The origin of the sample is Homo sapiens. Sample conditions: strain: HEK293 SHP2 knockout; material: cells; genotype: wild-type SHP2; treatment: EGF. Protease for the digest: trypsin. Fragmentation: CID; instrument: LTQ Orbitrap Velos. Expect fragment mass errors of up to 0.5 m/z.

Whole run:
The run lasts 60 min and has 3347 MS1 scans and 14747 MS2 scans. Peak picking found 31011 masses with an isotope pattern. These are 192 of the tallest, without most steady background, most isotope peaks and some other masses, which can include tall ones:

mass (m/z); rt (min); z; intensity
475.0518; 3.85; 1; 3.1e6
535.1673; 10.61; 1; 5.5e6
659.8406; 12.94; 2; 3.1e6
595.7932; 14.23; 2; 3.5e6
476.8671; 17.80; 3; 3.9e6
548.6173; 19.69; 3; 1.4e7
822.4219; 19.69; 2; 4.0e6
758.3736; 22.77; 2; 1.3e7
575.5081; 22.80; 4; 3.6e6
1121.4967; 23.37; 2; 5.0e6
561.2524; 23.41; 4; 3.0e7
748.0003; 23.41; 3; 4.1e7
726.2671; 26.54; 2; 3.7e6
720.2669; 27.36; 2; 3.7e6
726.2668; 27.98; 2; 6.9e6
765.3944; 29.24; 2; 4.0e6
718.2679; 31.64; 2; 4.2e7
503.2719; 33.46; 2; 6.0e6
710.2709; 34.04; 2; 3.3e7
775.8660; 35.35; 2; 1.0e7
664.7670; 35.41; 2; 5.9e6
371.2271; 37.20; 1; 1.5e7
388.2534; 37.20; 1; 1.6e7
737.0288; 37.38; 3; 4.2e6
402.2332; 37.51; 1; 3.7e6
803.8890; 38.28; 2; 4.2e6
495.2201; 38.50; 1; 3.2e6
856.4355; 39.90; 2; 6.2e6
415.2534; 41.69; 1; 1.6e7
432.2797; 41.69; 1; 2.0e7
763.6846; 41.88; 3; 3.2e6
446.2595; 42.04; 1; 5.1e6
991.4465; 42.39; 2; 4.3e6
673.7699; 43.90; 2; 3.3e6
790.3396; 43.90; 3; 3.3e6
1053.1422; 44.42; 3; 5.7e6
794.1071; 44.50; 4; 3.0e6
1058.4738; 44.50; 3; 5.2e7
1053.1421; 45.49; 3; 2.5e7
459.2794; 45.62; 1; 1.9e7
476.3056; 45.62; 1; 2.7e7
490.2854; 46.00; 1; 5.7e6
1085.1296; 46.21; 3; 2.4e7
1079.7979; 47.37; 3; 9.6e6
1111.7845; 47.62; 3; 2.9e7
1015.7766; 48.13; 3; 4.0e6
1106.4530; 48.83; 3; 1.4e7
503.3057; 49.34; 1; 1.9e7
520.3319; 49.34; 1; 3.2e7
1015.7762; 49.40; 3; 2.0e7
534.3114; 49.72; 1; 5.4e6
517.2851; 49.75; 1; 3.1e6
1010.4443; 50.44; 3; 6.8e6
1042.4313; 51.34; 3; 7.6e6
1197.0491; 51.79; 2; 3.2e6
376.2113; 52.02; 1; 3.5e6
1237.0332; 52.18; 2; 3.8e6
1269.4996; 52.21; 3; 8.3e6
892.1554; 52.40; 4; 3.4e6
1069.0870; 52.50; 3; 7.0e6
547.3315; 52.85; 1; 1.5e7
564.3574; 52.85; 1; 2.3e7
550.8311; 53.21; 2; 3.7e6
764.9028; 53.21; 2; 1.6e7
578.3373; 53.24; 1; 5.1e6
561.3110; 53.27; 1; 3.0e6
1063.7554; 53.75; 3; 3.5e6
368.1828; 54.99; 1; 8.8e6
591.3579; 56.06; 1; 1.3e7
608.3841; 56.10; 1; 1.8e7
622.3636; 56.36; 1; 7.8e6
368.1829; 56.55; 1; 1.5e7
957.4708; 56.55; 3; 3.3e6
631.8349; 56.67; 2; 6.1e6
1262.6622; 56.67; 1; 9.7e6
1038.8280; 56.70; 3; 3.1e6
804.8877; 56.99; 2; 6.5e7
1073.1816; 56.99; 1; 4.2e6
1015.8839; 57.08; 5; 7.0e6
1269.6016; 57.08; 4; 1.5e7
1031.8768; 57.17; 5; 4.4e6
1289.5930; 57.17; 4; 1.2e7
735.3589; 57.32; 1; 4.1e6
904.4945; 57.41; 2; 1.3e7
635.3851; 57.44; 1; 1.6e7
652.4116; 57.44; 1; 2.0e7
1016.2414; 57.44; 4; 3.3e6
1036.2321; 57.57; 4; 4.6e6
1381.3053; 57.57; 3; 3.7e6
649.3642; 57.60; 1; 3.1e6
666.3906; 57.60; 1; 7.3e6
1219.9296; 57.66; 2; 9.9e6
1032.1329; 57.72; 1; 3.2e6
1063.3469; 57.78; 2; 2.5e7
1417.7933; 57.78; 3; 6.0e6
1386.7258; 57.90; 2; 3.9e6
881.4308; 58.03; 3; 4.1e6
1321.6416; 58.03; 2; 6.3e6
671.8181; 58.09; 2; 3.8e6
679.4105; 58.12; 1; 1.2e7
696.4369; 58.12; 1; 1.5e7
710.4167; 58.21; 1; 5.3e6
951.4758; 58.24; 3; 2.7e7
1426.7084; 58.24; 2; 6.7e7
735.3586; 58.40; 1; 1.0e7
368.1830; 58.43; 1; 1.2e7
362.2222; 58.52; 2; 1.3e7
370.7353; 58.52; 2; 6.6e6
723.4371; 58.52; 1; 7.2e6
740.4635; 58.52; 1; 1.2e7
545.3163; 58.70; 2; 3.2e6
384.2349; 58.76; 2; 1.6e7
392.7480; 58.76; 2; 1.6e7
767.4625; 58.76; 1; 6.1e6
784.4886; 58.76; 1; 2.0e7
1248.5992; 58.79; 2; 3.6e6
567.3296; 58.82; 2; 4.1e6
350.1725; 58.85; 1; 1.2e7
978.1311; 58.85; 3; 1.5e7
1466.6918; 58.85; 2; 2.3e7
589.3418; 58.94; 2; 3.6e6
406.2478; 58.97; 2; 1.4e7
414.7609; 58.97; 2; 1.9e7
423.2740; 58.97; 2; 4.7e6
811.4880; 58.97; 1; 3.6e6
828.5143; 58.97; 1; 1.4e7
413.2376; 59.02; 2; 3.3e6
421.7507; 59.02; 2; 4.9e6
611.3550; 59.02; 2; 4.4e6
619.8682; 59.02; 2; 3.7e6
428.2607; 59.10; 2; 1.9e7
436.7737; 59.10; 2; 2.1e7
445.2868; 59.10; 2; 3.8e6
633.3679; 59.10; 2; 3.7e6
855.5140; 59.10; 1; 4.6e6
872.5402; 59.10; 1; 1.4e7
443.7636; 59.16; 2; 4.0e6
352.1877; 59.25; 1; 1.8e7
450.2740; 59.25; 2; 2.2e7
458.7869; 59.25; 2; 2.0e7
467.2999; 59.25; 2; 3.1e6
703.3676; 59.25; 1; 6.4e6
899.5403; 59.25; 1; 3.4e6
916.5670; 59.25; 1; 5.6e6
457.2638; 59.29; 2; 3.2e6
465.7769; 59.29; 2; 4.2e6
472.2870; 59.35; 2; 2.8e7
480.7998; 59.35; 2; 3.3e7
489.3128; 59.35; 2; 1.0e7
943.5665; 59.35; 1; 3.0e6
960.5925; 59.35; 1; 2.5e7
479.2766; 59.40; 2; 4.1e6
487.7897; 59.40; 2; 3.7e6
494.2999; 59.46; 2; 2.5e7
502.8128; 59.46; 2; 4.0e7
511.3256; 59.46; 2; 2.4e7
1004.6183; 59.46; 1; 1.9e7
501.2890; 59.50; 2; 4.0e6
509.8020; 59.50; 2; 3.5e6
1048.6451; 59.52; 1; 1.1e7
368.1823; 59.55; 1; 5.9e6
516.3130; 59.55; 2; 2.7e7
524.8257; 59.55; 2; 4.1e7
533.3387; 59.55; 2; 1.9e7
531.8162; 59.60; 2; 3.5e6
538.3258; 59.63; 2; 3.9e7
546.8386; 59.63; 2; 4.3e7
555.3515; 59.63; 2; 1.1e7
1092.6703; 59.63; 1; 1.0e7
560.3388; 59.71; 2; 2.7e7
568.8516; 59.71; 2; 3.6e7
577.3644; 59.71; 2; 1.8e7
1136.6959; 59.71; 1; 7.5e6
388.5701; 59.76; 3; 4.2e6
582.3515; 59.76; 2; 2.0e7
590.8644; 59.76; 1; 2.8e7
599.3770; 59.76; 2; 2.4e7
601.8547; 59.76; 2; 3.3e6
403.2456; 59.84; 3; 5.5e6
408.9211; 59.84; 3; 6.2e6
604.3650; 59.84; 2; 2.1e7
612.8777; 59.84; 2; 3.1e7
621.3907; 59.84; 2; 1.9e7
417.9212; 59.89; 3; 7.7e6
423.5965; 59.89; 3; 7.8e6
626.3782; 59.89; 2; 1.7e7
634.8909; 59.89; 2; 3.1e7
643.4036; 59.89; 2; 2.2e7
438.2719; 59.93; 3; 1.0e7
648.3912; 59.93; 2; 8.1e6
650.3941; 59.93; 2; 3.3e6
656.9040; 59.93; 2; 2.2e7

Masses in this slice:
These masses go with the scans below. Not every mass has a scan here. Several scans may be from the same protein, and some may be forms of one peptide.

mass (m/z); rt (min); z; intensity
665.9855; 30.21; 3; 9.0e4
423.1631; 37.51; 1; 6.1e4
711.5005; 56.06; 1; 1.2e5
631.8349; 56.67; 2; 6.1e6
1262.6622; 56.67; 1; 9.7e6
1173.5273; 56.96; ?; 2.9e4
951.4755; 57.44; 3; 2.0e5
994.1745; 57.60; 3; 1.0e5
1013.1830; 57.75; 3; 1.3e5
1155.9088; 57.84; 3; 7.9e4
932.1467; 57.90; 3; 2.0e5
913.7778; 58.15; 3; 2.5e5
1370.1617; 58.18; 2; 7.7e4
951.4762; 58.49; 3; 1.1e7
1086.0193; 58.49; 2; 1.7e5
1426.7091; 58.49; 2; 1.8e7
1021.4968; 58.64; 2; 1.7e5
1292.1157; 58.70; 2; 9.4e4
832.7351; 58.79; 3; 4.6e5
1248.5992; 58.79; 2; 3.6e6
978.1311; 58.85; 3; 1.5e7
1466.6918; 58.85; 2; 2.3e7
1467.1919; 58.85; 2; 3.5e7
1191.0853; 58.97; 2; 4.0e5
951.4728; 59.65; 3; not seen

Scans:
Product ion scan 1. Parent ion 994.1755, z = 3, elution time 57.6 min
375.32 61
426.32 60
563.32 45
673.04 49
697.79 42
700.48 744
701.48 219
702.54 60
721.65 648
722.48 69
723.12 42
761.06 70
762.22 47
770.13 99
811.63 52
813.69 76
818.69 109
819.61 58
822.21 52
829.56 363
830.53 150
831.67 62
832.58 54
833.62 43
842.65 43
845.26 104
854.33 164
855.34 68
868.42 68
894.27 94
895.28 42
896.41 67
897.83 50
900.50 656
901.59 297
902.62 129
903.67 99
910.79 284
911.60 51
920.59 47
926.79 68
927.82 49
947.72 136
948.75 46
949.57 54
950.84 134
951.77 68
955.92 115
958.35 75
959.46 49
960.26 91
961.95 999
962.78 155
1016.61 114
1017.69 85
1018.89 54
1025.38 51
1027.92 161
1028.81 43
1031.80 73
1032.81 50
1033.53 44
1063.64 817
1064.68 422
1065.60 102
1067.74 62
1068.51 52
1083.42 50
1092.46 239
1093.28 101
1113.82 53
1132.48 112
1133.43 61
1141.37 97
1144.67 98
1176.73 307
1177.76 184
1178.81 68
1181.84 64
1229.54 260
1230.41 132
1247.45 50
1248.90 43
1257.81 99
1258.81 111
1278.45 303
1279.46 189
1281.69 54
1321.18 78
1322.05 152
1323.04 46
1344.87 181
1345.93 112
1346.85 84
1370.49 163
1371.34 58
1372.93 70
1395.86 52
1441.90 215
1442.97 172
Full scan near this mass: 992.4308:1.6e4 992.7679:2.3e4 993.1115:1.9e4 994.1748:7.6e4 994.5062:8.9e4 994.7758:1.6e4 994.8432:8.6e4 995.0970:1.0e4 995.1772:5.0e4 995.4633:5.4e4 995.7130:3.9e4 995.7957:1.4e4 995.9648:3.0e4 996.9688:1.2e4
Labelled peaks: y3 (375.32), b4 (426.32), y6 (700.48), y6 13C (701.48), y13++ or b14-H3PO4++ (721.65), b15-H3PO4++ (770.13), y15-H3PO4++ (813.69), b16-H3PO4++ (818.69), y7 (829.56), y7 13C (830.53), b17-H2O++ (894.27), y8 (900.50), y8 13C (901.59), b18-H3PO4++ (910.79), y17-H3PO4++ (926.79), parent-H3PO4+++ (961.95), b20-H3PO4++ (1027.92), y9 (1063.64), y9 13C (1064.68), b21-H3PO4++ (1092.46), b21++ (1141.37), b11 (1144.67), y10 (1176.73), y10 13C (1177.76), y22++ or y23-H3PO4++ (1229.54), b12 (1257.81), y23++ (1278.45), y24++ (1322.05), y12 (1344.87), y12 13C (1345.93), y25++ (1370.49), b13 (1372.93), y13 (1441.90), y13 13C (1442.97)
Call: KLPSPPGPQELLDS(+79.97)PPALYAEPLDSLR
Assignment confidence: confident, 98%
Also possible: -
Protein: Docking protein 1 (DOK1, Q99704)

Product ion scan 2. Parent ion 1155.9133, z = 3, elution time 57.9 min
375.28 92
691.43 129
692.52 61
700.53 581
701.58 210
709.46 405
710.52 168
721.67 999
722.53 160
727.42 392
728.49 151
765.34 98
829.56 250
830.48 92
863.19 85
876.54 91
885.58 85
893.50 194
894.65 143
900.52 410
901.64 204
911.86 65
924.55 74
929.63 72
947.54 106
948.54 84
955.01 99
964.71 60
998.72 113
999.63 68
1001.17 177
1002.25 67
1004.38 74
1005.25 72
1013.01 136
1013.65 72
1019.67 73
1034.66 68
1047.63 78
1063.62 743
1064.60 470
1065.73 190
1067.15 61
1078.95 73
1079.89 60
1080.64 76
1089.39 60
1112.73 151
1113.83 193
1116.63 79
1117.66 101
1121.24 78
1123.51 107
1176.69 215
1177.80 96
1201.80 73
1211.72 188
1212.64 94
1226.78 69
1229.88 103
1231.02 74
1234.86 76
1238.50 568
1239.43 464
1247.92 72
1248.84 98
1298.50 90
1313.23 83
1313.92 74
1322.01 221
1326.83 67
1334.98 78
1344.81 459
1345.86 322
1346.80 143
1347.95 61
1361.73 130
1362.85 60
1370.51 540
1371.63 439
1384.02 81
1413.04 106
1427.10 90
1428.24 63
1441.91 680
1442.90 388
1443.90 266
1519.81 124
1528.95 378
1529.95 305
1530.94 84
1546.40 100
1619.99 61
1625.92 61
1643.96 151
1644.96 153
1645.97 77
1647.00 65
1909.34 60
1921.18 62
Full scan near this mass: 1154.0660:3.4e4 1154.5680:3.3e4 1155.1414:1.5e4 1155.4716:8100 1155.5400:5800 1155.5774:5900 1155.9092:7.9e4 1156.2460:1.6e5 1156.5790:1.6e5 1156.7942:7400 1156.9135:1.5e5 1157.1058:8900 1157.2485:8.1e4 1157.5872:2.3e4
Compared with scan 1, the neutral mass is about 485.21 Da heavier. Recurring here: that scan's y7, y8, y9, y10, y12, y13, y24++ and y25++. Moved by the same mass, divided by the ion's charge: that scan's b21++ to 1384.02 (b26++ here).
Labelled peaks: y3 (375.28), y6 (700.53), y6 13C (701.58), b7-H2O (709.46), b7-H2O 13C (710.52), y13++ (721.67), b7 (727.42), b7 13C (728.49), y7 (829.56), y7 13C (830.48), b17-H3PO4++ (863.19), b9-H3PO4 (893.50), b9-H3PO4 13C (894.65), y8 (900.52), y8 13C (901.64), b19++ or b20-H3PO4++ (1013.01), y9 (1063.62), y9 13C (1064.60), y20++ (1112.73), parent-H3PO4+++ (1123.51), y10 (1176.69), y10 13C (1177.80), b24-H3PO4++ (1234.86), y23++ (1238.50), y24++ (1322.01), y12-H2O (1326.83), b26-H3PO4++ (1334.98), y12 (1344.81), y12 13C (1345.86), y25++ (1370.51), b26++ (1384.02), y26++ (1427.10), y13 (1441.91), y13 13C (1442.90), y14 (1528.95), y14 13C (1529.95), b29++ (1546.40), y15-H2O (1625.92), y15 (1643.96), y15 13C (1644.96)
Call: EVAEGKLPS(+79.97)PPGPQELLDSPPALYAEPLDSLR
Assignment confidence: confident, 98%
Also possible: -
Protein: Docking protein 1 (DOK1, Q99704)

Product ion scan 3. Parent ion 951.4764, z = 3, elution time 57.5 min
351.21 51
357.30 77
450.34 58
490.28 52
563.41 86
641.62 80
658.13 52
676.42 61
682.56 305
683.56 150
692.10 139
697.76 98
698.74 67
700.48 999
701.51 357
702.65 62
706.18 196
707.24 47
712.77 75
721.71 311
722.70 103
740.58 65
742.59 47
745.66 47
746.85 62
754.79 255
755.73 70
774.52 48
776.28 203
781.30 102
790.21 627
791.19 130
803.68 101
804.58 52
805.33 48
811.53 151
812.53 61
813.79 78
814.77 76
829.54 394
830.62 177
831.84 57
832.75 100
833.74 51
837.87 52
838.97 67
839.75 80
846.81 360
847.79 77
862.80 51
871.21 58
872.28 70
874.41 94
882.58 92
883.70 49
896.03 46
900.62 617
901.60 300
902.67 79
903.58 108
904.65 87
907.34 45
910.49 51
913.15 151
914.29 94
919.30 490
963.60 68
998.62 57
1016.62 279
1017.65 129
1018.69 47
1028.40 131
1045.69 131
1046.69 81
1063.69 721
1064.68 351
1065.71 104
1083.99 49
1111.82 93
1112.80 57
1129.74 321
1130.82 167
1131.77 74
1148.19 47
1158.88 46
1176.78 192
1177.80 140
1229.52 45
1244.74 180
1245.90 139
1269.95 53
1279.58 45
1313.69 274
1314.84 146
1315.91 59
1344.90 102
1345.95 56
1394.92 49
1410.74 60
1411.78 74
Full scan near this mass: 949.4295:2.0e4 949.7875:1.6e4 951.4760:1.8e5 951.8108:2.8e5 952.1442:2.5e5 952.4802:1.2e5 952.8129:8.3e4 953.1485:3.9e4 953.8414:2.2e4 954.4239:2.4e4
Compared with scan 1, this peptide measures about 128.10 Da lighter. Recurring here: scan 1's y6, y7, y8, y9, y10 and y12. Moved by the same mass: that scan's b11 to 1016.62 (b10 here), b12 to 1129.74 (b11 here), b13 to 1244.74 (b12 here).
Labelled peaks: y3-H2O (357.30), y4 (490.28), y6 (700.48), y6 13C (701.51), b14-H3PO4++ (706.18), y13++ (721.71), b15-H3PO4++ or b14++ (754.79), b8 (774.52), b16-H3PO4++ (790.21), b15++ (803.68), y7-H2O (811.53), y7 (829.54), y7 13C (830.62), b16++ (838.97), b17-H3PO4++ (846.81), y8-H2O (882.58), y8-H2O 13C (883.70), y8 (900.62), y8 13C (901.60), b9 (903.58), b19-H3PO4++ (963.60), b10-H2O (998.62), b10 (1016.62), b10 13C (1017.65), b20-H3PO4++ (1028.40), y9-H2O (1045.69), y9-H2O 13C (1046.69), y9 (1063.69), y9 13C (1064.68), b11 (1129.74), b11 13C (1130.82), y10 (1176.78), y10 13C (1177.80), b12 (1244.74), b12 13C (1245.90), y12 (1344.90), y12 13C (1345.95), b14-H3PO4 (1410.74), b13 (1411.78)
Call: LPSPPGPQELLDS(+79.97)PPALYAEPLDSLR
Assignment confidence: confident, 99%
Also possible: -
Protein: Docking protein 1 (DOK1, Q99704)

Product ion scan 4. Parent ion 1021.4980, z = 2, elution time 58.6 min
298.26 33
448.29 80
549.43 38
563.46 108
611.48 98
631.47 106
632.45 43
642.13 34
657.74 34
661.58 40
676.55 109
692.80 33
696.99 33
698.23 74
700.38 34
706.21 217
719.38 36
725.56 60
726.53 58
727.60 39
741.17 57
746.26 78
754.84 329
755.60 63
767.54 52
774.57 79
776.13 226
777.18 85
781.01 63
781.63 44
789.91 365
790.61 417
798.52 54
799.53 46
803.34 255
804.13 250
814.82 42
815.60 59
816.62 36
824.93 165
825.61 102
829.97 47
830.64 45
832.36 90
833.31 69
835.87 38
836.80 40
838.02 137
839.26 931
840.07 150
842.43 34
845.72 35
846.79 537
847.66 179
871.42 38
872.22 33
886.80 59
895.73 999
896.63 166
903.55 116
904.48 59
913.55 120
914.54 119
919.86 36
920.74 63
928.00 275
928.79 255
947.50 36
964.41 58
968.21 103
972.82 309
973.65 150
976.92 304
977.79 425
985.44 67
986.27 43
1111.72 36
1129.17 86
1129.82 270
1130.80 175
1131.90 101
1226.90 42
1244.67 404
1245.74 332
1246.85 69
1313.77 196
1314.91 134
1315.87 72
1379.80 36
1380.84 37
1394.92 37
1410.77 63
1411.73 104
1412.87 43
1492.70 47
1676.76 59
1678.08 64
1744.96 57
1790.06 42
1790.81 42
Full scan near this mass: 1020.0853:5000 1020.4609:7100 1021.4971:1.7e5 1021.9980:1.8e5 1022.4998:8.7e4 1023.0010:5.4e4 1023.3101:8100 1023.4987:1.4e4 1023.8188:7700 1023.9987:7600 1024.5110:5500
Against scan 3, this peptide measures about 810.43 Da lighter. Recurring here: scan 3's b8, b9, b11, b12 and b13.
Labelled peaks: b3 (298.26), b6 (549.43), y6 (631.47), y6 13C (632.45), y7-H3PO4 (700.38), b8 (774.57), y7 (798.52), b9 (903.55), b9 13C (904.48), y8 (913.55), parent-H3PO4++ (972.82), b11-H2O (1111.72), b11 (1129.82), b11 13C (1130.80), b12 (1244.67), b12 13C (1245.74), b13-H3PO4 (1313.77), b13-H3PO4 13C (1314.91), b14-H3PO4 (1410.77), b13 (1411.73), b13 13C (1412.87), b16 (1676.76), y16 (1744.96), b17 (1790.06)
Call: LPSPPGPQELLDS(+79.97)PPALYA
Assignment confidence: confident, 99%
Also possible: -
Protein: Docking protein 1 (DOK1, Q99704)

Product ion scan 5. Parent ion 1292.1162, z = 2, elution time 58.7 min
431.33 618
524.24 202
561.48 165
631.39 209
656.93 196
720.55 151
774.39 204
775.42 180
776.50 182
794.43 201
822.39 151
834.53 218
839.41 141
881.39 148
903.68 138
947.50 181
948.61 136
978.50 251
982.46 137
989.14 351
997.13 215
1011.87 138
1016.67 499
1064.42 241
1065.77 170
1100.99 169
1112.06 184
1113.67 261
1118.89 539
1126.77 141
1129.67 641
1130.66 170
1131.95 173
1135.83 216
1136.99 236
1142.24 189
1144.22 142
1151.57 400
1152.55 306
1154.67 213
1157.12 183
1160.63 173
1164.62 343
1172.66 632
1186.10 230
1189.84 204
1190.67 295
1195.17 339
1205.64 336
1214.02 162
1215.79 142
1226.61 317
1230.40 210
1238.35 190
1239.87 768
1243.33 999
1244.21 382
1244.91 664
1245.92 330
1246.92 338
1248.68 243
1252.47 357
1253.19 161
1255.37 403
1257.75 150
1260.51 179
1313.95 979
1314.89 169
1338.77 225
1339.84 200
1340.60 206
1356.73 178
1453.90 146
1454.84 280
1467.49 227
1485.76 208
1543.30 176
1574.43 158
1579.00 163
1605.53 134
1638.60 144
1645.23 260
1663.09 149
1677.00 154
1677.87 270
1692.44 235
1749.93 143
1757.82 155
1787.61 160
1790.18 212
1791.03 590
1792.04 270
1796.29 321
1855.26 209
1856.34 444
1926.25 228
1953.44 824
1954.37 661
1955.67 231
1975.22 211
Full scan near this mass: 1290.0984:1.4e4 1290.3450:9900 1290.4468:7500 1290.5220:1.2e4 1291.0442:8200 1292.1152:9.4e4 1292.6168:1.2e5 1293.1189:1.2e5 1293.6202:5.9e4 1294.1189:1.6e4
Against scan 3, the neutral mass is about 269.19 Da lighter. The peaks in common include scan 3's b8, b9, b10, b11 and b12. Shifted by that mass: scan 3's y6 to 431.33 (y4 here), y8 to 631.39 (y6 here), y9 to 794.43 (y7 here).
Labelled peaks: y4 (431.33), y6 (631.39), b8 (774.39), y7-H2O (776.50), y7 (794.43), b9 (903.68), y9 (978.50), b10 (1016.67), b11 (1129.67), b11 13C (1130.66), y11-H2O (1154.67), y11 (1172.66), parent-H3PO4++ (1243.33), b12 (1244.91), b12 13C (1245.92), b13-H3PO4 (1313.95), b13-H3PO4 13C (1314.89), y13-H3PO4 (1356.73), y13 (1454.84), b16-H3PO4 (1579.00), b16 (1677.00)
Call: LPSPPGPQELLDS(+79.97)PPALYAEPLDS
Assignment confidence: confident, 99%
Also possible: -
Protein: Docking protein 1 (DOK1, Q99704)

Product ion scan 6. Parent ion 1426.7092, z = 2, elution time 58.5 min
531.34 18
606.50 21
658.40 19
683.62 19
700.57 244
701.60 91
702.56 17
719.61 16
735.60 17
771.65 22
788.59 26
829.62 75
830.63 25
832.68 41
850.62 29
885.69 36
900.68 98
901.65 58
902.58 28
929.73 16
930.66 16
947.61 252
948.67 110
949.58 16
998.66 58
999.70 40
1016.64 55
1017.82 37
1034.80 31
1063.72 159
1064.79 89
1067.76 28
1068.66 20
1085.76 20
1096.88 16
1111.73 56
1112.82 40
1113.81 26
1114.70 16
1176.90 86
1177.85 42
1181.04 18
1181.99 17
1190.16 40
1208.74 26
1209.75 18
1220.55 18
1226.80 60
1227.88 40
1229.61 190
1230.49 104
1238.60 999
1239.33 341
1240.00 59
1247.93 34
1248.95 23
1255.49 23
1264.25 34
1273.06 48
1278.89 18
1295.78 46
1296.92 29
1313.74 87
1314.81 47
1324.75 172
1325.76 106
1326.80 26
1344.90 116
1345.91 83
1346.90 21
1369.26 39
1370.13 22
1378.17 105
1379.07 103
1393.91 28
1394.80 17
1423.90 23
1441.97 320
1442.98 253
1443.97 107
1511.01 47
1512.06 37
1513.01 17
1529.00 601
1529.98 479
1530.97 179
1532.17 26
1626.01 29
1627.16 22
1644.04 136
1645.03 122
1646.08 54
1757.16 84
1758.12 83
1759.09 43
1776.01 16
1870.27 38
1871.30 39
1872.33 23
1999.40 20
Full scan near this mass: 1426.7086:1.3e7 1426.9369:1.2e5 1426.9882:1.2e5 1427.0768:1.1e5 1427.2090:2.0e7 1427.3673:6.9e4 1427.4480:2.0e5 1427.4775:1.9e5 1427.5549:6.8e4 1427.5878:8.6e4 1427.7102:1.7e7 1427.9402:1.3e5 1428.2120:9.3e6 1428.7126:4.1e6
The same neutral mass as scan 3, in a different charge state. A modification may sit on another residue here, which would move the fragments between the two sites. Recurring here: scan 3's y6, y7, y8, y9, y10 and y12.
Labelled peaks: b6-H3PO4 (531.34), y6 (700.57), y6 13C (701.60), y7 (829.62), y7 13C (830.63), b9-H3PO4 (885.69), y8 (900.68), y8 13C (901.65), b10-H3PO4 (998.66), b10-H3PO4 13C (999.70), y9 (1063.72), y9 13C (1064.79), b11-H3PO4 (1111.73), y10 (1176.90), y10 13C (1177.85), b12-H3PO4 (1226.80), b12-H3PO4 13C (1227.88), y23++ (1238.60), y11 (1247.93), y11 13C (1248.95), b13-H3PO4 (1313.74), b13-H3PO4 13C (1314.81), b12 (1324.75), b12 13C (1325.76), y12 (1344.90), y12 13C (1345.91), parent-H3PO4++ (1378.17), b13-H2O (1393.91), y13-H2O (1423.90), y13 (1441.97), y13 13C (1442.98), y14-H2O (1511.01), y14-H2O 13C (1512.06), y14 (1529.00), y14 13C (1529.98), y15-H2O (1626.01), y15-H2O 13C (1627.16), y15 (1644.04), y15 13C (1645.03), y16 (1757.16), y16 13C (1758.12), y17 (1870.27), y17 13C (1871.30)
Call: LPS(+79.97)PPGPQELLDSPPALYAEPLDSLR
Assignment confidence: confident, 98%
Also possible: -
Protein: Docking protein 1 (DOK1, Q99704)

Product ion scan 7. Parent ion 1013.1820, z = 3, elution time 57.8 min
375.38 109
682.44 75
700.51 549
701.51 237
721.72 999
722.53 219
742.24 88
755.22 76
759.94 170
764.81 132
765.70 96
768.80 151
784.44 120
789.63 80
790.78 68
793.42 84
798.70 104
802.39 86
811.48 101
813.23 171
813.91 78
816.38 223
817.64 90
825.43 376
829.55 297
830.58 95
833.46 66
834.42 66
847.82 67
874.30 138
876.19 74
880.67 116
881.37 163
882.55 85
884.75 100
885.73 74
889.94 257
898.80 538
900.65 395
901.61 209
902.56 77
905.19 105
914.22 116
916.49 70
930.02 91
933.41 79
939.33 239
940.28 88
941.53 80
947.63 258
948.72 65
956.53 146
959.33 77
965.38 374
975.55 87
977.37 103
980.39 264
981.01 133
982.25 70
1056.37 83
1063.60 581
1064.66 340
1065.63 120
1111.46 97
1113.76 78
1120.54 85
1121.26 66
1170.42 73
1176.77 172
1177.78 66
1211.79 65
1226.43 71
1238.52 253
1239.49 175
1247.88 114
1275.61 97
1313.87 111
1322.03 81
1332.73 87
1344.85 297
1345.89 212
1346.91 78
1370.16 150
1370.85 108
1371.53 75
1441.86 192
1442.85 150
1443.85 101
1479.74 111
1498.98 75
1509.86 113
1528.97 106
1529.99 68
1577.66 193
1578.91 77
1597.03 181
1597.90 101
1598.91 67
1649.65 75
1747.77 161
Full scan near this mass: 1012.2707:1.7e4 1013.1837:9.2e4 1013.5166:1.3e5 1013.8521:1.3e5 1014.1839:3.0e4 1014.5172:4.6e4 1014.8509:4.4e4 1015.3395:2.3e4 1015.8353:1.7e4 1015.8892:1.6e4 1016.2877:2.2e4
Against scan 1, this peptide measures about 57.02 Da heavier. Shared peaks include that scan's y7, y8, y9, y10, y12, y13, y24++ and y25++.
Labelled peaks: y3 (375.38), y6-H2O (682.44), y6 (700.51), y6 13C (701.51), y13++ (721.72), b16-H3PO4++ (798.70), y7 (829.55), y7 13C (830.58), b16++ (847.82), y8 (900.65), y8 13C (901.61), b19-H3PO4++ (939.33), parent-H3PO4+++ (981.01), b21-H3PO4++ (1056.37), y9 (1063.60), y9 13C (1064.66), y10 (1176.77), y10 13C (1177.78), y23++ (1238.52), y11 (1247.88), y24++ (1322.03), y12 (1344.85), y12 13C (1345.89), y25++ (1370.16), y13 (1441.86), y13 13C (1442.85), b15-H3PO4 (1498.98), b14 (1509.86), y14 (1528.97), y14 13C (1529.99), b15-H2O (1578.91)
Call: GKLPS(+79.97)PPGPQELLDSPPALYAEPLDSLR
Assignment confidence: fairly confident, 95%
Also possible: -
Protein: Docking protein 1 (DOK1, Q99704)

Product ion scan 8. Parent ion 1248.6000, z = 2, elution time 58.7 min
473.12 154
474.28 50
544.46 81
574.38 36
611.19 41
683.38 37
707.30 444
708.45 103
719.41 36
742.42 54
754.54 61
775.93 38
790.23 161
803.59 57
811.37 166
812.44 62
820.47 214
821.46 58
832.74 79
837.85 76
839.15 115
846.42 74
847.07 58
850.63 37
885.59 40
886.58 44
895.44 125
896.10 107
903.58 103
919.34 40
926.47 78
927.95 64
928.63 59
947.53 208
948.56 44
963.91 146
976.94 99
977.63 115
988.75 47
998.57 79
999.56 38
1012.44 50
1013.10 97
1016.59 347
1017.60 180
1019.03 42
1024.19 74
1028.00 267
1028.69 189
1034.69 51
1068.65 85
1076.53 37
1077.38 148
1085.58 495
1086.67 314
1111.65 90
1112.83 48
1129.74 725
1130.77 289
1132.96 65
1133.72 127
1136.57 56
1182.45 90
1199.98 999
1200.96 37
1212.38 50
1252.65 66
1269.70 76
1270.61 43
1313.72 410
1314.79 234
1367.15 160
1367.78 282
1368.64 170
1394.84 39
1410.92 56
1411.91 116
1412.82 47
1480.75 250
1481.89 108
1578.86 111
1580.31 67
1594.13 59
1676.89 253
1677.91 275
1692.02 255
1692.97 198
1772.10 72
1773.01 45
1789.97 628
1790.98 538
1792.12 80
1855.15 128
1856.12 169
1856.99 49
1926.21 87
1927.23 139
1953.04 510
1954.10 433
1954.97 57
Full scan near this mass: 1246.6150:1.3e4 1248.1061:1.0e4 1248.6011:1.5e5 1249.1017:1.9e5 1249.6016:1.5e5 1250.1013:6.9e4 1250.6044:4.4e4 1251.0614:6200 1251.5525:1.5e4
Compared with scan 5, this peptide measures about 87.03 Da lighter. Recurring here: that scan's b9, b10, b11 and b16. Shifted by that mass: that scan's y6 to 544.46 (y5 here), y7 to 707.30 (y6 here), y11 to 1085.58 (y10 here), y13 to 1367.78 (y12 here).
Labelled peaks: y5 (544.46), y6 (707.30), y6 13C (708.45), y7 (820.47), y7 13C (821.46), b9-H2O (885.59), b9-NH3 (886.58), b9 (903.58), b10-H2O (998.57), b10 (1016.59), b10 13C (1017.60), y10-NH3 (1068.65), y10 (1085.58), y10 13C (1086.67), b11-H2O (1111.65), b11-H2O 13C (1112.83), b11 (1129.74), b11 13C (1130.77), parent-H3PO4++ (1199.98), y11 (1252.65), y12-H3PO4 (1269.70), y12-H3PO4 13C (1270.61), b13-H3PO4 (1313.72), b13-H3PO4 13C (1314.79), y12 (1367.78), y12 13C (1368.64), b13-NH3 (1394.84), b14-H3PO4 (1410.92), y13 (1480.75), y13 13C (1481.89), b16-H3PO4 (1578.86), b16 (1676.89), b16 13C (1677.91), b17-H3PO4 (1692.02), b17-H3PO4 13C (1692.97), b17 (1789.97), b17 13C (1790.98), b18-H3PO4 (1855.15), b18-H3PO4 13C (1856.12), b19-H3PO4 (1926.21), b18 (1953.04), b18 13C (1954.10)
Call: LPSPPGPQELLDS(+79.97)PPALYAEPLD
Assignment confidence: fairly confident, 90%
Also possible: -
Protein: Docking protein 1 (DOK1, Q99704)

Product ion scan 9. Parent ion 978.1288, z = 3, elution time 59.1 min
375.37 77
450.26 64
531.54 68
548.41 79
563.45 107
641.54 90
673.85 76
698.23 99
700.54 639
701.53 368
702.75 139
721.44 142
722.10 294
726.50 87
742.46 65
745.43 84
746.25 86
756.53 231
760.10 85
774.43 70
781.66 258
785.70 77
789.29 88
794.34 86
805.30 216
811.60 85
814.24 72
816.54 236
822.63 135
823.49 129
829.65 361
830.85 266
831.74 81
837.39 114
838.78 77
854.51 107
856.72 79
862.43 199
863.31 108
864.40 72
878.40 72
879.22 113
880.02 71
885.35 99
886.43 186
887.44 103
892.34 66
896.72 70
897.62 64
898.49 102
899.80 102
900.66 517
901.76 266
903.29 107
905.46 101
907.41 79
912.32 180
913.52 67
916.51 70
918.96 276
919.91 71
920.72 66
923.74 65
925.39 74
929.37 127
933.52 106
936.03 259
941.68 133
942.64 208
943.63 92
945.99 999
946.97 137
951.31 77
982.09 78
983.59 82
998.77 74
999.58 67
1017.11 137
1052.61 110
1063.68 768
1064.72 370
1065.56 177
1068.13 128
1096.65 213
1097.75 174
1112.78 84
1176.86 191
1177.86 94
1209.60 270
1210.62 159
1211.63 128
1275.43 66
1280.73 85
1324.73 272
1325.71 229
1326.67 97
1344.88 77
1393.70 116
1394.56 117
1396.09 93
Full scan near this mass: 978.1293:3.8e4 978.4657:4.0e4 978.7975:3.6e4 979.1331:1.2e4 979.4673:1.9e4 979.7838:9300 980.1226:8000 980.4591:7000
Relative to scan 3, the neutral mass is about 79.96 Da heavier. Shared peaks include that scan's y6, y7, y8, y9, y10, y12 and y13++. Shifted by that mass, divided by the ion's charge: that scan's b8 to 854.51, b9 to 983.59, b10 to 1096.65, b12 to 1324.73, b16++ to 879.22.
Labelled peaks: y3 (375.37), b6-H3PO4 (531.54), y6 (700.54), y6 13C (701.53), y13++ (721.44), b7 (726.50), b14-H3PO4++ or b13++ (746.25), b8-H3PO4 (756.53), y14++ (805.30), y7-H2O (811.60), y7 (829.65), b8 (854.51), y15++ (862.43), b16++ (879.22), y8 (900.66), y8 13C (901.76), b9 (983.59), b10-H3PO4 (998.77), b18++ (1017.11), b19++ (1052.61), y9 (1063.68), y9 13C (1064.72), b20-H3PO4++ (1068.13), b10 (1096.65), b10 13C (1097.75), y10 (1176.86), y10 13C (1177.86), b12 (1324.73), b12 13C (1325.71), y12 (1344.88)
Call: LPS(+79.97)PPGPQELLDS(+79.97)PPALYAEPLDSLR
Assignment confidence: confident, 99%
Also possible: -
Protein: Docking protein 1 (DOK1, Q99704)

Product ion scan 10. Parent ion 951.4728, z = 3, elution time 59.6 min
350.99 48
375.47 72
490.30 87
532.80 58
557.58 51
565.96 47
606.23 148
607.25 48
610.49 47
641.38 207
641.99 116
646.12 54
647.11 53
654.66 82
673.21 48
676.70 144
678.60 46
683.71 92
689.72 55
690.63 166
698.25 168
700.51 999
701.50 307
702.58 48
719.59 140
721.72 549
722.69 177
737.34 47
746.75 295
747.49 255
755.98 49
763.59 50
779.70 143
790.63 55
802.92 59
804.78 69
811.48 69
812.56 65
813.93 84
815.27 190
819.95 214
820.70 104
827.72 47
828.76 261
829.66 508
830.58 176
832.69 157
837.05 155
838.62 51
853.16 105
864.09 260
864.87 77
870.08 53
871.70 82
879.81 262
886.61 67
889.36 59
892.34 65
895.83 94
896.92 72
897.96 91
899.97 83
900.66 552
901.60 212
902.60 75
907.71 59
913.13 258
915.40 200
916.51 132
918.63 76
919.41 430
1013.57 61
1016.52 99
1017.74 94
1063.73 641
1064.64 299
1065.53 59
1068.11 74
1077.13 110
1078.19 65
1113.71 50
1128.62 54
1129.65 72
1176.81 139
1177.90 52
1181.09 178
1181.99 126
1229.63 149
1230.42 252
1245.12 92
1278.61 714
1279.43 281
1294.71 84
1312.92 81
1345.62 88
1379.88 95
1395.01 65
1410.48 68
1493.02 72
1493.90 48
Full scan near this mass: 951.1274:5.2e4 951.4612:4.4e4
Same neutral mass as scan 6, in a different charge state. A modification may sit on another residue here, which would move the fragments between the two sites. The peaks in common include scan 6's y6, y7, y8, y9 and y10.
Labelled peaks: y6++ (350.99), y3 (375.47), y4 (490.30), y12++ (673.21), y6 (700.51), y6 13C (701.50), y13++ (721.72), y7 (829.66), y7 13C (830.58), y16-H3PO4++ (870.08), b17++ (895.83), y8 (900.66), y8 13C (901.60), b10 (1016.52), y9 (1063.73), y9 13C (1064.64), b11 (1129.65), y10 (1176.81), y10 13C (1177.90), y21++ or y22-H3PO4++ (1181.09), y23++ (1278.61), y24-H2O++ (1312.92)
Call: LPSPPGPQELLDS(+79.97)PPALYAEPLDSLR
Assignment confidence: confident, 99%
Also possible: -
Protein: Docking protein 1 (DOK1, Q99704)

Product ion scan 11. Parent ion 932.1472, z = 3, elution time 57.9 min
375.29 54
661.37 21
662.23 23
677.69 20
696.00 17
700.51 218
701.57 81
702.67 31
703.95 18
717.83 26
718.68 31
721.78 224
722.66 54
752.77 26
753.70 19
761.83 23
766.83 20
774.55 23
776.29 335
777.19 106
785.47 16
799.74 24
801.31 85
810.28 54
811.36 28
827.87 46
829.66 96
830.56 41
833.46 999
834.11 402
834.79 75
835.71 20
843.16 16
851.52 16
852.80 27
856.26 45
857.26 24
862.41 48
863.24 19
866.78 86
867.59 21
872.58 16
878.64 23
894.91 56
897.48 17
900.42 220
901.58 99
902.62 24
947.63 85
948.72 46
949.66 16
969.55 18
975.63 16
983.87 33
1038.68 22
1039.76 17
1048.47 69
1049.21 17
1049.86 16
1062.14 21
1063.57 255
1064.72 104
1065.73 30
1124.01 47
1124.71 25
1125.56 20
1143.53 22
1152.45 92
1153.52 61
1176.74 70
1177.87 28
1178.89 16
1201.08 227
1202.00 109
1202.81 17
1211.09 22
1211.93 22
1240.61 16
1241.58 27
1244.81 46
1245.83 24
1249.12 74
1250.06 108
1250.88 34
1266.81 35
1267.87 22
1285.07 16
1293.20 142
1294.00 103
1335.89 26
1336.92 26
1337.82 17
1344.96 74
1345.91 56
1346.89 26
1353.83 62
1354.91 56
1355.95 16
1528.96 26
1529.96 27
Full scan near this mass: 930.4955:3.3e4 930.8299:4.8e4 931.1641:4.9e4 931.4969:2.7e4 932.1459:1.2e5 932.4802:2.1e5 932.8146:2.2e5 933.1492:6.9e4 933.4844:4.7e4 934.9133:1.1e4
Compared with scan 10, this peptide measures about 57.98 Da lighter. Recurring here: that scan's y3, y6, y7, y8, y9, y10 and y13++. Shifted by that mass, divided by the ion's charge: that scan's b17++ to 866.78.
Labelled peaks: y3 (375.29), y6 (700.51), y6 13C (701.57), y13++ (721.78), b16-H2O++ (801.31), y7 (829.66), y7 13C (830.56), b17++ (866.78), y8 (900.42), y8 13C (901.58), b10 (1038.68), b10 13C (1039.76), y9 (1063.57), y9 13C (1064.72), y21++ (1152.45), y10 (1176.74), y10 13C (1177.87), y22++ (1201.08), b12 (1266.81), b12 13C (1267.87), y12 (1344.96), y12 13C (1345.91), b13 (1353.83), b13 13C (1354.91), y14 (1528.96)
Call: LPSPPGPQELLDSPPALYAEPLDSLR and a sodium ion in place of a proton (+21.982 Da), position not fixed by the fragments
Assignment confidence: fairly confident, 90%
Also possible: -
Protein: Docking protein 1 (DOK1, Q99704)

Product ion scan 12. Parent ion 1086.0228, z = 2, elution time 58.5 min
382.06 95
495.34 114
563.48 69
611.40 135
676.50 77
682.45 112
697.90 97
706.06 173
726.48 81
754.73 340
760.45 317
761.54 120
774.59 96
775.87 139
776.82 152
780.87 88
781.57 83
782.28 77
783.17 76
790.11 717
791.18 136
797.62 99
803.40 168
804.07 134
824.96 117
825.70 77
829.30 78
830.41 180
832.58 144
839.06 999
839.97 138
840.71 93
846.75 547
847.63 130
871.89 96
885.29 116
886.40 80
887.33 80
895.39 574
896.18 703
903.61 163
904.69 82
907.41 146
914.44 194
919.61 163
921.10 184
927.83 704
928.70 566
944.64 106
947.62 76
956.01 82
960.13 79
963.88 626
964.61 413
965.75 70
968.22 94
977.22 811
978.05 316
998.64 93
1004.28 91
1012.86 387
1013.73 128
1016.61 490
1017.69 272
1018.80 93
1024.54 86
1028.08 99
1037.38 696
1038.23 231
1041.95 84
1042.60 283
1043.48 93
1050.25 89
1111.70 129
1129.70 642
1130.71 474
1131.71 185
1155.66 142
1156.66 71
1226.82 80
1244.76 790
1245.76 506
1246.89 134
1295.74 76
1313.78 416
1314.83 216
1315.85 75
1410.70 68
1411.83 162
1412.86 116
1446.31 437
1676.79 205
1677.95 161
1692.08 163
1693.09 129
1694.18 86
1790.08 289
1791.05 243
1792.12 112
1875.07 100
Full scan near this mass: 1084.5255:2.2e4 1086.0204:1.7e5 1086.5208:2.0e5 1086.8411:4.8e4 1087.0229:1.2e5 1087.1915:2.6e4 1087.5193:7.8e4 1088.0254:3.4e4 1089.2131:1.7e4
Relative to scan 4, this peptide measures about 129.05 Da heavier. Shared peaks include scan 4's b8, b9, b11, b12, b13, b16 and b17. Shifted by that mass: scan 4's y6 to 760.45 (y7 here), y8 to 1042.60 (y9 here).
Labelled peaks: y4 (495.34), y7 (760.45), y7 13C (761.54), b8 (774.59), b9 (903.61), b9 13C (904.69), y9-H3PO4 (944.64), b10-H2O (998.64), b10 (1016.61), b10 13C (1017.69), y9-H2O (1024.54), parent-H3PO4++ (1037.38), y9 (1042.60), y9 13C (1043.48), b11-H2O (1111.70), b11 (1129.70), b11 13C (1130.71), y10 (1155.66), y10 13C (1156.66), b12-H2O (1226.82), b12 (1244.76), b12 13C (1245.76), b13-H3PO4 (1313.78), b13-H3PO4 13C (1314.83), b14-H3PO4 (1410.70), b13 (1411.83), b13 13C (1412.86), b16 (1676.79), b16 13C (1677.95), b17-H3PO4 (1692.08), b17-H3PO4 13C (1693.09), b17 (1790.08), b17 13C (1791.05)
Call: LPSPPGPQELLDS(+79.97)PPALYAE
Assignment confidence: fairly confident, 90%
Also possible: -
Protein: Docking protein 1 (DOK1, Q99704)

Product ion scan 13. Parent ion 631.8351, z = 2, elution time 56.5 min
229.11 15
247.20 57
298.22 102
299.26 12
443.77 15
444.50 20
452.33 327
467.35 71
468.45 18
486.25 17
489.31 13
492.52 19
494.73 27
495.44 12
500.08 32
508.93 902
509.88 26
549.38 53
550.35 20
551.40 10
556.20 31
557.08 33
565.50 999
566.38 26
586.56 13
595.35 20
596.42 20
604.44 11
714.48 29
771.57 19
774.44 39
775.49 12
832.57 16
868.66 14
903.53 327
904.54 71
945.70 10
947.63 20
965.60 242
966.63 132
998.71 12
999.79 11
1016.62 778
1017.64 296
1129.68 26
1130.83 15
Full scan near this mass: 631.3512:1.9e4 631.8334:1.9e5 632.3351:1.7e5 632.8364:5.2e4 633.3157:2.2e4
Relative to scan 4, this peptide measures about 779.33 Da lighter. Shared peaks include that scan's b3, b6, b8, b9 and b11. Moved by the same mass: that scan's y16 to 965.60 (y9 here).
Labelled peaks: y2 (247.20), b3 (298.22), y4 (489.31), b6 (549.38), b6 13C (550.35), y6 (714.48), b8 (774.44), b8 13C (775.49), b9 (903.53), b9 13C (904.54), y9 (965.60), y9 13C (966.63), b10 (1016.62), b10 13C (1017.64), b11 (1129.68), b11 13C (1130.83)
Call: LPSPPGPQELLD
Assignment confidence: confident, 99%
Also possible: -
Protein: Docking protein 1 (DOK1, Q99704)

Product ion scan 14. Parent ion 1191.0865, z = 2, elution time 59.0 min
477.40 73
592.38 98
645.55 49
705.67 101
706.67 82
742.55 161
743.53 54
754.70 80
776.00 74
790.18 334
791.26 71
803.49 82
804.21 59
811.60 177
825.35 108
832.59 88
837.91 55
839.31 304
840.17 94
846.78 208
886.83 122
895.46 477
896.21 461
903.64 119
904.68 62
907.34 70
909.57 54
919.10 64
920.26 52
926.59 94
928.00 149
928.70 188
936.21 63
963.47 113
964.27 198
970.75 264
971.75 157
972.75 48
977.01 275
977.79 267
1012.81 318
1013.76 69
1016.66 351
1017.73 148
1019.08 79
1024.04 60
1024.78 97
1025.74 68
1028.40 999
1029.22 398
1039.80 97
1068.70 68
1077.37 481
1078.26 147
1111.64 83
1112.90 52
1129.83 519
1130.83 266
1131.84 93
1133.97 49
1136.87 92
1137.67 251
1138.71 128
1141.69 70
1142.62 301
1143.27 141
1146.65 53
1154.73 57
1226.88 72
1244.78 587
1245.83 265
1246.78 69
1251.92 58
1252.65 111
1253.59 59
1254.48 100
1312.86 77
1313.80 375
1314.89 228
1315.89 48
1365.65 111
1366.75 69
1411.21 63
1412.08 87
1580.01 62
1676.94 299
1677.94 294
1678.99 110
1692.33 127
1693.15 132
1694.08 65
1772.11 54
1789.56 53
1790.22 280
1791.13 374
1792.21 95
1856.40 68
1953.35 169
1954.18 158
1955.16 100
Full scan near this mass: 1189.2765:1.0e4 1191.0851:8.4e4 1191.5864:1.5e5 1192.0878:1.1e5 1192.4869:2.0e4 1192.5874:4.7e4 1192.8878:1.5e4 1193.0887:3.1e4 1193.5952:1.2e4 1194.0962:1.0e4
Relative to scan 8, the neutral mass is about 115.03 Da lighter. Shared peaks include that scan's b9, b10, b11 and b16. Shifted by that mass: that scan's y6 to 592.38 (y5 here), y10 to 970.75 (y9 here), y11 to 1137.67 (y10 here), y12 to 1252.65 (y11 here), y13 to 1365.65 (y12 here).
Labelled peaks: y5 (592.38), b9 (903.64), b9 13C (904.68), y9 (970.75), y9 13C (971.75), b10 (1016.66), b10 13C (1017.73), y10-H3PO4 (1039.80), b11 (1129.83), b11 13C (1130.83), y10 (1137.67), y10 13C (1138.71), y11-H3PO4 (1154.73), b12-H2O (1226.88), b12 (1244.78), b12 13C (1245.83), y11 (1252.65), y11 13C (1253.59), b13-H3PO4 (1313.80), b13-H3PO4 13C (1314.89), y12 (1365.65), y12 13C (1366.75), b16 (1676.94), b16 13C (1677.94), b17-H2O (1772.11)
Call: LPSPPGPQELLDS(+79.97)PPALYAEPL
Assignment confidence: confident, 99%
Also possible: -
Protein: Docking protein 1 (DOK1, Q99704)

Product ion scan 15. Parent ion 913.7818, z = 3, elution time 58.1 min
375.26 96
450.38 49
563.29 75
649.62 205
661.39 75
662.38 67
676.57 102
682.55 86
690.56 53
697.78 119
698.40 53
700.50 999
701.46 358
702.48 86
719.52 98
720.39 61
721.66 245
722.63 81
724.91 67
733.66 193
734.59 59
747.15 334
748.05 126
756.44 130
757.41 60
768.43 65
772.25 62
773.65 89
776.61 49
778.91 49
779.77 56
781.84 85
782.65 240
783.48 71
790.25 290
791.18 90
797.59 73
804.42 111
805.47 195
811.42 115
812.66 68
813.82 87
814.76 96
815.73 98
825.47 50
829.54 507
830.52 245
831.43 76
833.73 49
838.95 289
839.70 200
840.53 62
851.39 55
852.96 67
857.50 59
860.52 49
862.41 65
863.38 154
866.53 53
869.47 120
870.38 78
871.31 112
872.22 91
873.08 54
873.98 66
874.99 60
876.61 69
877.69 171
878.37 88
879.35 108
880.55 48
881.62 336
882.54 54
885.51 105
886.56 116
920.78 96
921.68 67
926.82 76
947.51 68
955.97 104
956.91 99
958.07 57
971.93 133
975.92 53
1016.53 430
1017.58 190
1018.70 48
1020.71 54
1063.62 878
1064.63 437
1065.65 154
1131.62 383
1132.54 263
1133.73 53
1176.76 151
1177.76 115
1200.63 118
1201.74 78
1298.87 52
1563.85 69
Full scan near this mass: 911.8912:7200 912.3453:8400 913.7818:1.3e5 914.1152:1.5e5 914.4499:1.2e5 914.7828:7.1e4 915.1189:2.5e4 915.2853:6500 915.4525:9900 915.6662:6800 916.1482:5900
Compared with scan 10, the neutral mass is about 113.07 Da lighter. The peaks in common include scan 10's y3, y6, y7, y9, y10 and y13++. Moved by the same mass, divided by the ion's charge: that scan's b11 to 1016.53 (b10 here), b17++ to 838.95 (b16++ here).
Labelled peaks: y3 (375.26), b7 (661.39), y6-H2O (682.55), y6 (700.50), y6 13C (701.46), y13++ (721.66), b15-H3PO4++ (733.66), b14++ (747.15), b15-H2O++ (773.65), b15++ (782.65), y7-H2O (811.42), y7 (829.54), y7 13C (830.52), b16++ (838.95), y15++ (862.41), parent-H3PO4+++ (881.62), b9-H2O (885.51), b9-NH3 (886.56), b17++ (920.78), b18++ (955.97), b10 (1016.53), b10 13C (1017.58), y9 (1063.62), y9 13C (1064.63), b11 (1131.62), b11 13C (1132.54), y10 (1176.76), b12-H3PO4 (1200.63), b12-H3PO4 13C (1201.74), b15 (1563.85)
Call: PSPPGPQELLDS(+79.97)PPALYAEPLDSLR
Assignment confidence: confident, 98%
Also possible: -
Protein: Docking protein 1 (DOK1, Q99704)

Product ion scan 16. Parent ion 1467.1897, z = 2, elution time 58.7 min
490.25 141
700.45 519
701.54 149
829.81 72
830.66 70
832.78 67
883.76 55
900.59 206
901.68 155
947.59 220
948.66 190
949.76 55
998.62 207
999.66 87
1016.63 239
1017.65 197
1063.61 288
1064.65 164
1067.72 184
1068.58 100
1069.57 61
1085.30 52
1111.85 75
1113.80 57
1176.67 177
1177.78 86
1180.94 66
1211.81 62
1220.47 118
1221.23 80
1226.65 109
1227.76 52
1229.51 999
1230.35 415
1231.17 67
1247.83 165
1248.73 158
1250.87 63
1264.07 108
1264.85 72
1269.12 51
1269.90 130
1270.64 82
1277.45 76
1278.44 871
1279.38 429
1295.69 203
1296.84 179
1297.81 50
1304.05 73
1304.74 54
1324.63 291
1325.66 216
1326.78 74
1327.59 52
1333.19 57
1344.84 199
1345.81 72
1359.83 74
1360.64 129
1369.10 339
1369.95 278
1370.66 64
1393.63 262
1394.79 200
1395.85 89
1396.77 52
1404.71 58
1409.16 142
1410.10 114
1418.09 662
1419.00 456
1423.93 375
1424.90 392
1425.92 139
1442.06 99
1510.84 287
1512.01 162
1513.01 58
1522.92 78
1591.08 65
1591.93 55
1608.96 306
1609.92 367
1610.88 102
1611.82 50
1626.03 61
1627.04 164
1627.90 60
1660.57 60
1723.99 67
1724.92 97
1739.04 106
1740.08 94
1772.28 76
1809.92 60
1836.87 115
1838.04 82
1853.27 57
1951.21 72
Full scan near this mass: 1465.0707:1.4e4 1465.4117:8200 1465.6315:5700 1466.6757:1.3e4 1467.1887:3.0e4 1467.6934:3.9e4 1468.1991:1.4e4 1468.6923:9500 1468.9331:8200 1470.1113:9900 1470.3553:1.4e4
Labelled peaks: y4 (490.25), y6 (700.45), y6 13C (701.54), y8 (900.59), b10-H3PO4 (998.62), b10-H3PO4 13C (999.66), y9 (1063.61), y9 13C (1064.65), b11-H3PO4 (1111.85), y10 (1176.67), y10 13C (1177.78), b12-H3PO4 (1226.65), b12-H3PO4 13C (1227.76), y22++ or y23-H3PO4++ (1229.51), y11 (1247.83), y11 13C (1248.73), y23++ (1278.44), b12 (1324.63), b12 13C (1325.66), y12 (1344.84), y12 13C (1345.81), b13-H3PO4 (1393.63), b13-H3PO4 13C (1394.79), parent-H3PO4++ (1418.09), y14-H3PO4 (1510.84), y14-H3PO4 13C (1512.01), y14 (1608.96), y14 13C (1609.92), y15-H3PO4 (1626.03), y15 (1723.99), y16-H3PO4 (1739.04), y16-H3PO4 13C (1740.08), y16 (1836.87), y16 13C (1838.04)
Call: LPS(+79.97)PPGPQELLDS(+79.97)PPALYAEPLDSLR isolated at M+1
Assignment confidence: confident, 98%
Also possible: -
Protein: Docking protein 1 (DOK1, Q99704)

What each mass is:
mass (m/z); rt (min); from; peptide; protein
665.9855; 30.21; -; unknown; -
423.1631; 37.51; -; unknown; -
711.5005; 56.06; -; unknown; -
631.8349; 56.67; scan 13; LPSPPGPQELLD; DOK1
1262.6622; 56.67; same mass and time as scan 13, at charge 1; LPSPPGPQELLD; DOK1
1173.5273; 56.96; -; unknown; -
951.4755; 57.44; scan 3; LPSPPGPQELLDS(+79.97)PPALYAEPLDSLR; DOK1
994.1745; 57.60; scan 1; KLPSPPGPQELLDS(+79.97)PPALYAEPLDSLR; DOK1
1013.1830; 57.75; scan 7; GKLPS(+79.97)PPGPQELLDSPPALYAEPLDSLR; DOK1
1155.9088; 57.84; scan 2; EVAEGKLPS(+79.97)PPGPQELLDSPPALYAEPLDSLR; DOK1
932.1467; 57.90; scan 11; LPSPPGPQELLDSPPALYAEPLDSLR with a sodium ion in place of a proton (+21.982 Da) (unlocalised); DOK1
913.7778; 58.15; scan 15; PSPPGPQELLDS(+79.97)PPALYAEPLDSLR; DOK1
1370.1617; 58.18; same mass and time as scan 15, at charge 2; PSPPGPQELLDS(+79.97)PPALYAEPLDSLR; DOK1
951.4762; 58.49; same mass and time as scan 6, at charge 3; LPS(+79.97)PPGPQELLDSPPALYAEPLDSLR; DOK1
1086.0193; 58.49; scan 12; LPSPPGPQELLDS(+79.97)PPALYAE; DOK1
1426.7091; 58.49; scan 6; LPS(+79.97)PPGPQELLDSPPALYAEPLDSLR; DOK1
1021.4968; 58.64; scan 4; LPSPPGPQELLDS(+79.97)PPALYA; DOK1
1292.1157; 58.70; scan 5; LPSPPGPQELLDS(+79.97)PPALYAEPLDS; DOK1
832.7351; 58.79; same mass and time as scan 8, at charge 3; LPSPPGPQELLDS(+79.97)PPALYAEPLD; DOK1
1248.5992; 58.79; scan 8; LPSPPGPQELLDS(+79.97)PPALYAEPLD; DOK1
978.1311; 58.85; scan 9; LPS(+79.97)PPGPQELLDS(+79.97)PPALYAEPLDSLR; DOK1
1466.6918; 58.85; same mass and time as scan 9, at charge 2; LPS(+79.97)PPGPQELLDS(+79.97)PPALYAEPLDSLR; DOK1
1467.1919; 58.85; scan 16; LPS(+79.97)PPGPQELLDS(+79.97)PPALYAEPLDSLR isolated at M+1; DOK1
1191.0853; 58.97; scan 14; LPSPPGPQELLDS(+79.97)PPALYAEPL; DOK1
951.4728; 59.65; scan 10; LPSPPGPQELLDS(+79.97)PPALYAEPLDSLR; DOK1

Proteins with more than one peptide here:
- Scans 1, 2, 3, 4, 5, 6, 7, 8, 9, 10, 11, 12, 13, 14, 15 and 16: 11 peptides of Docking protein 1 (DOK1, Q99704). These scans cover residues 273-304 of its 481 residues.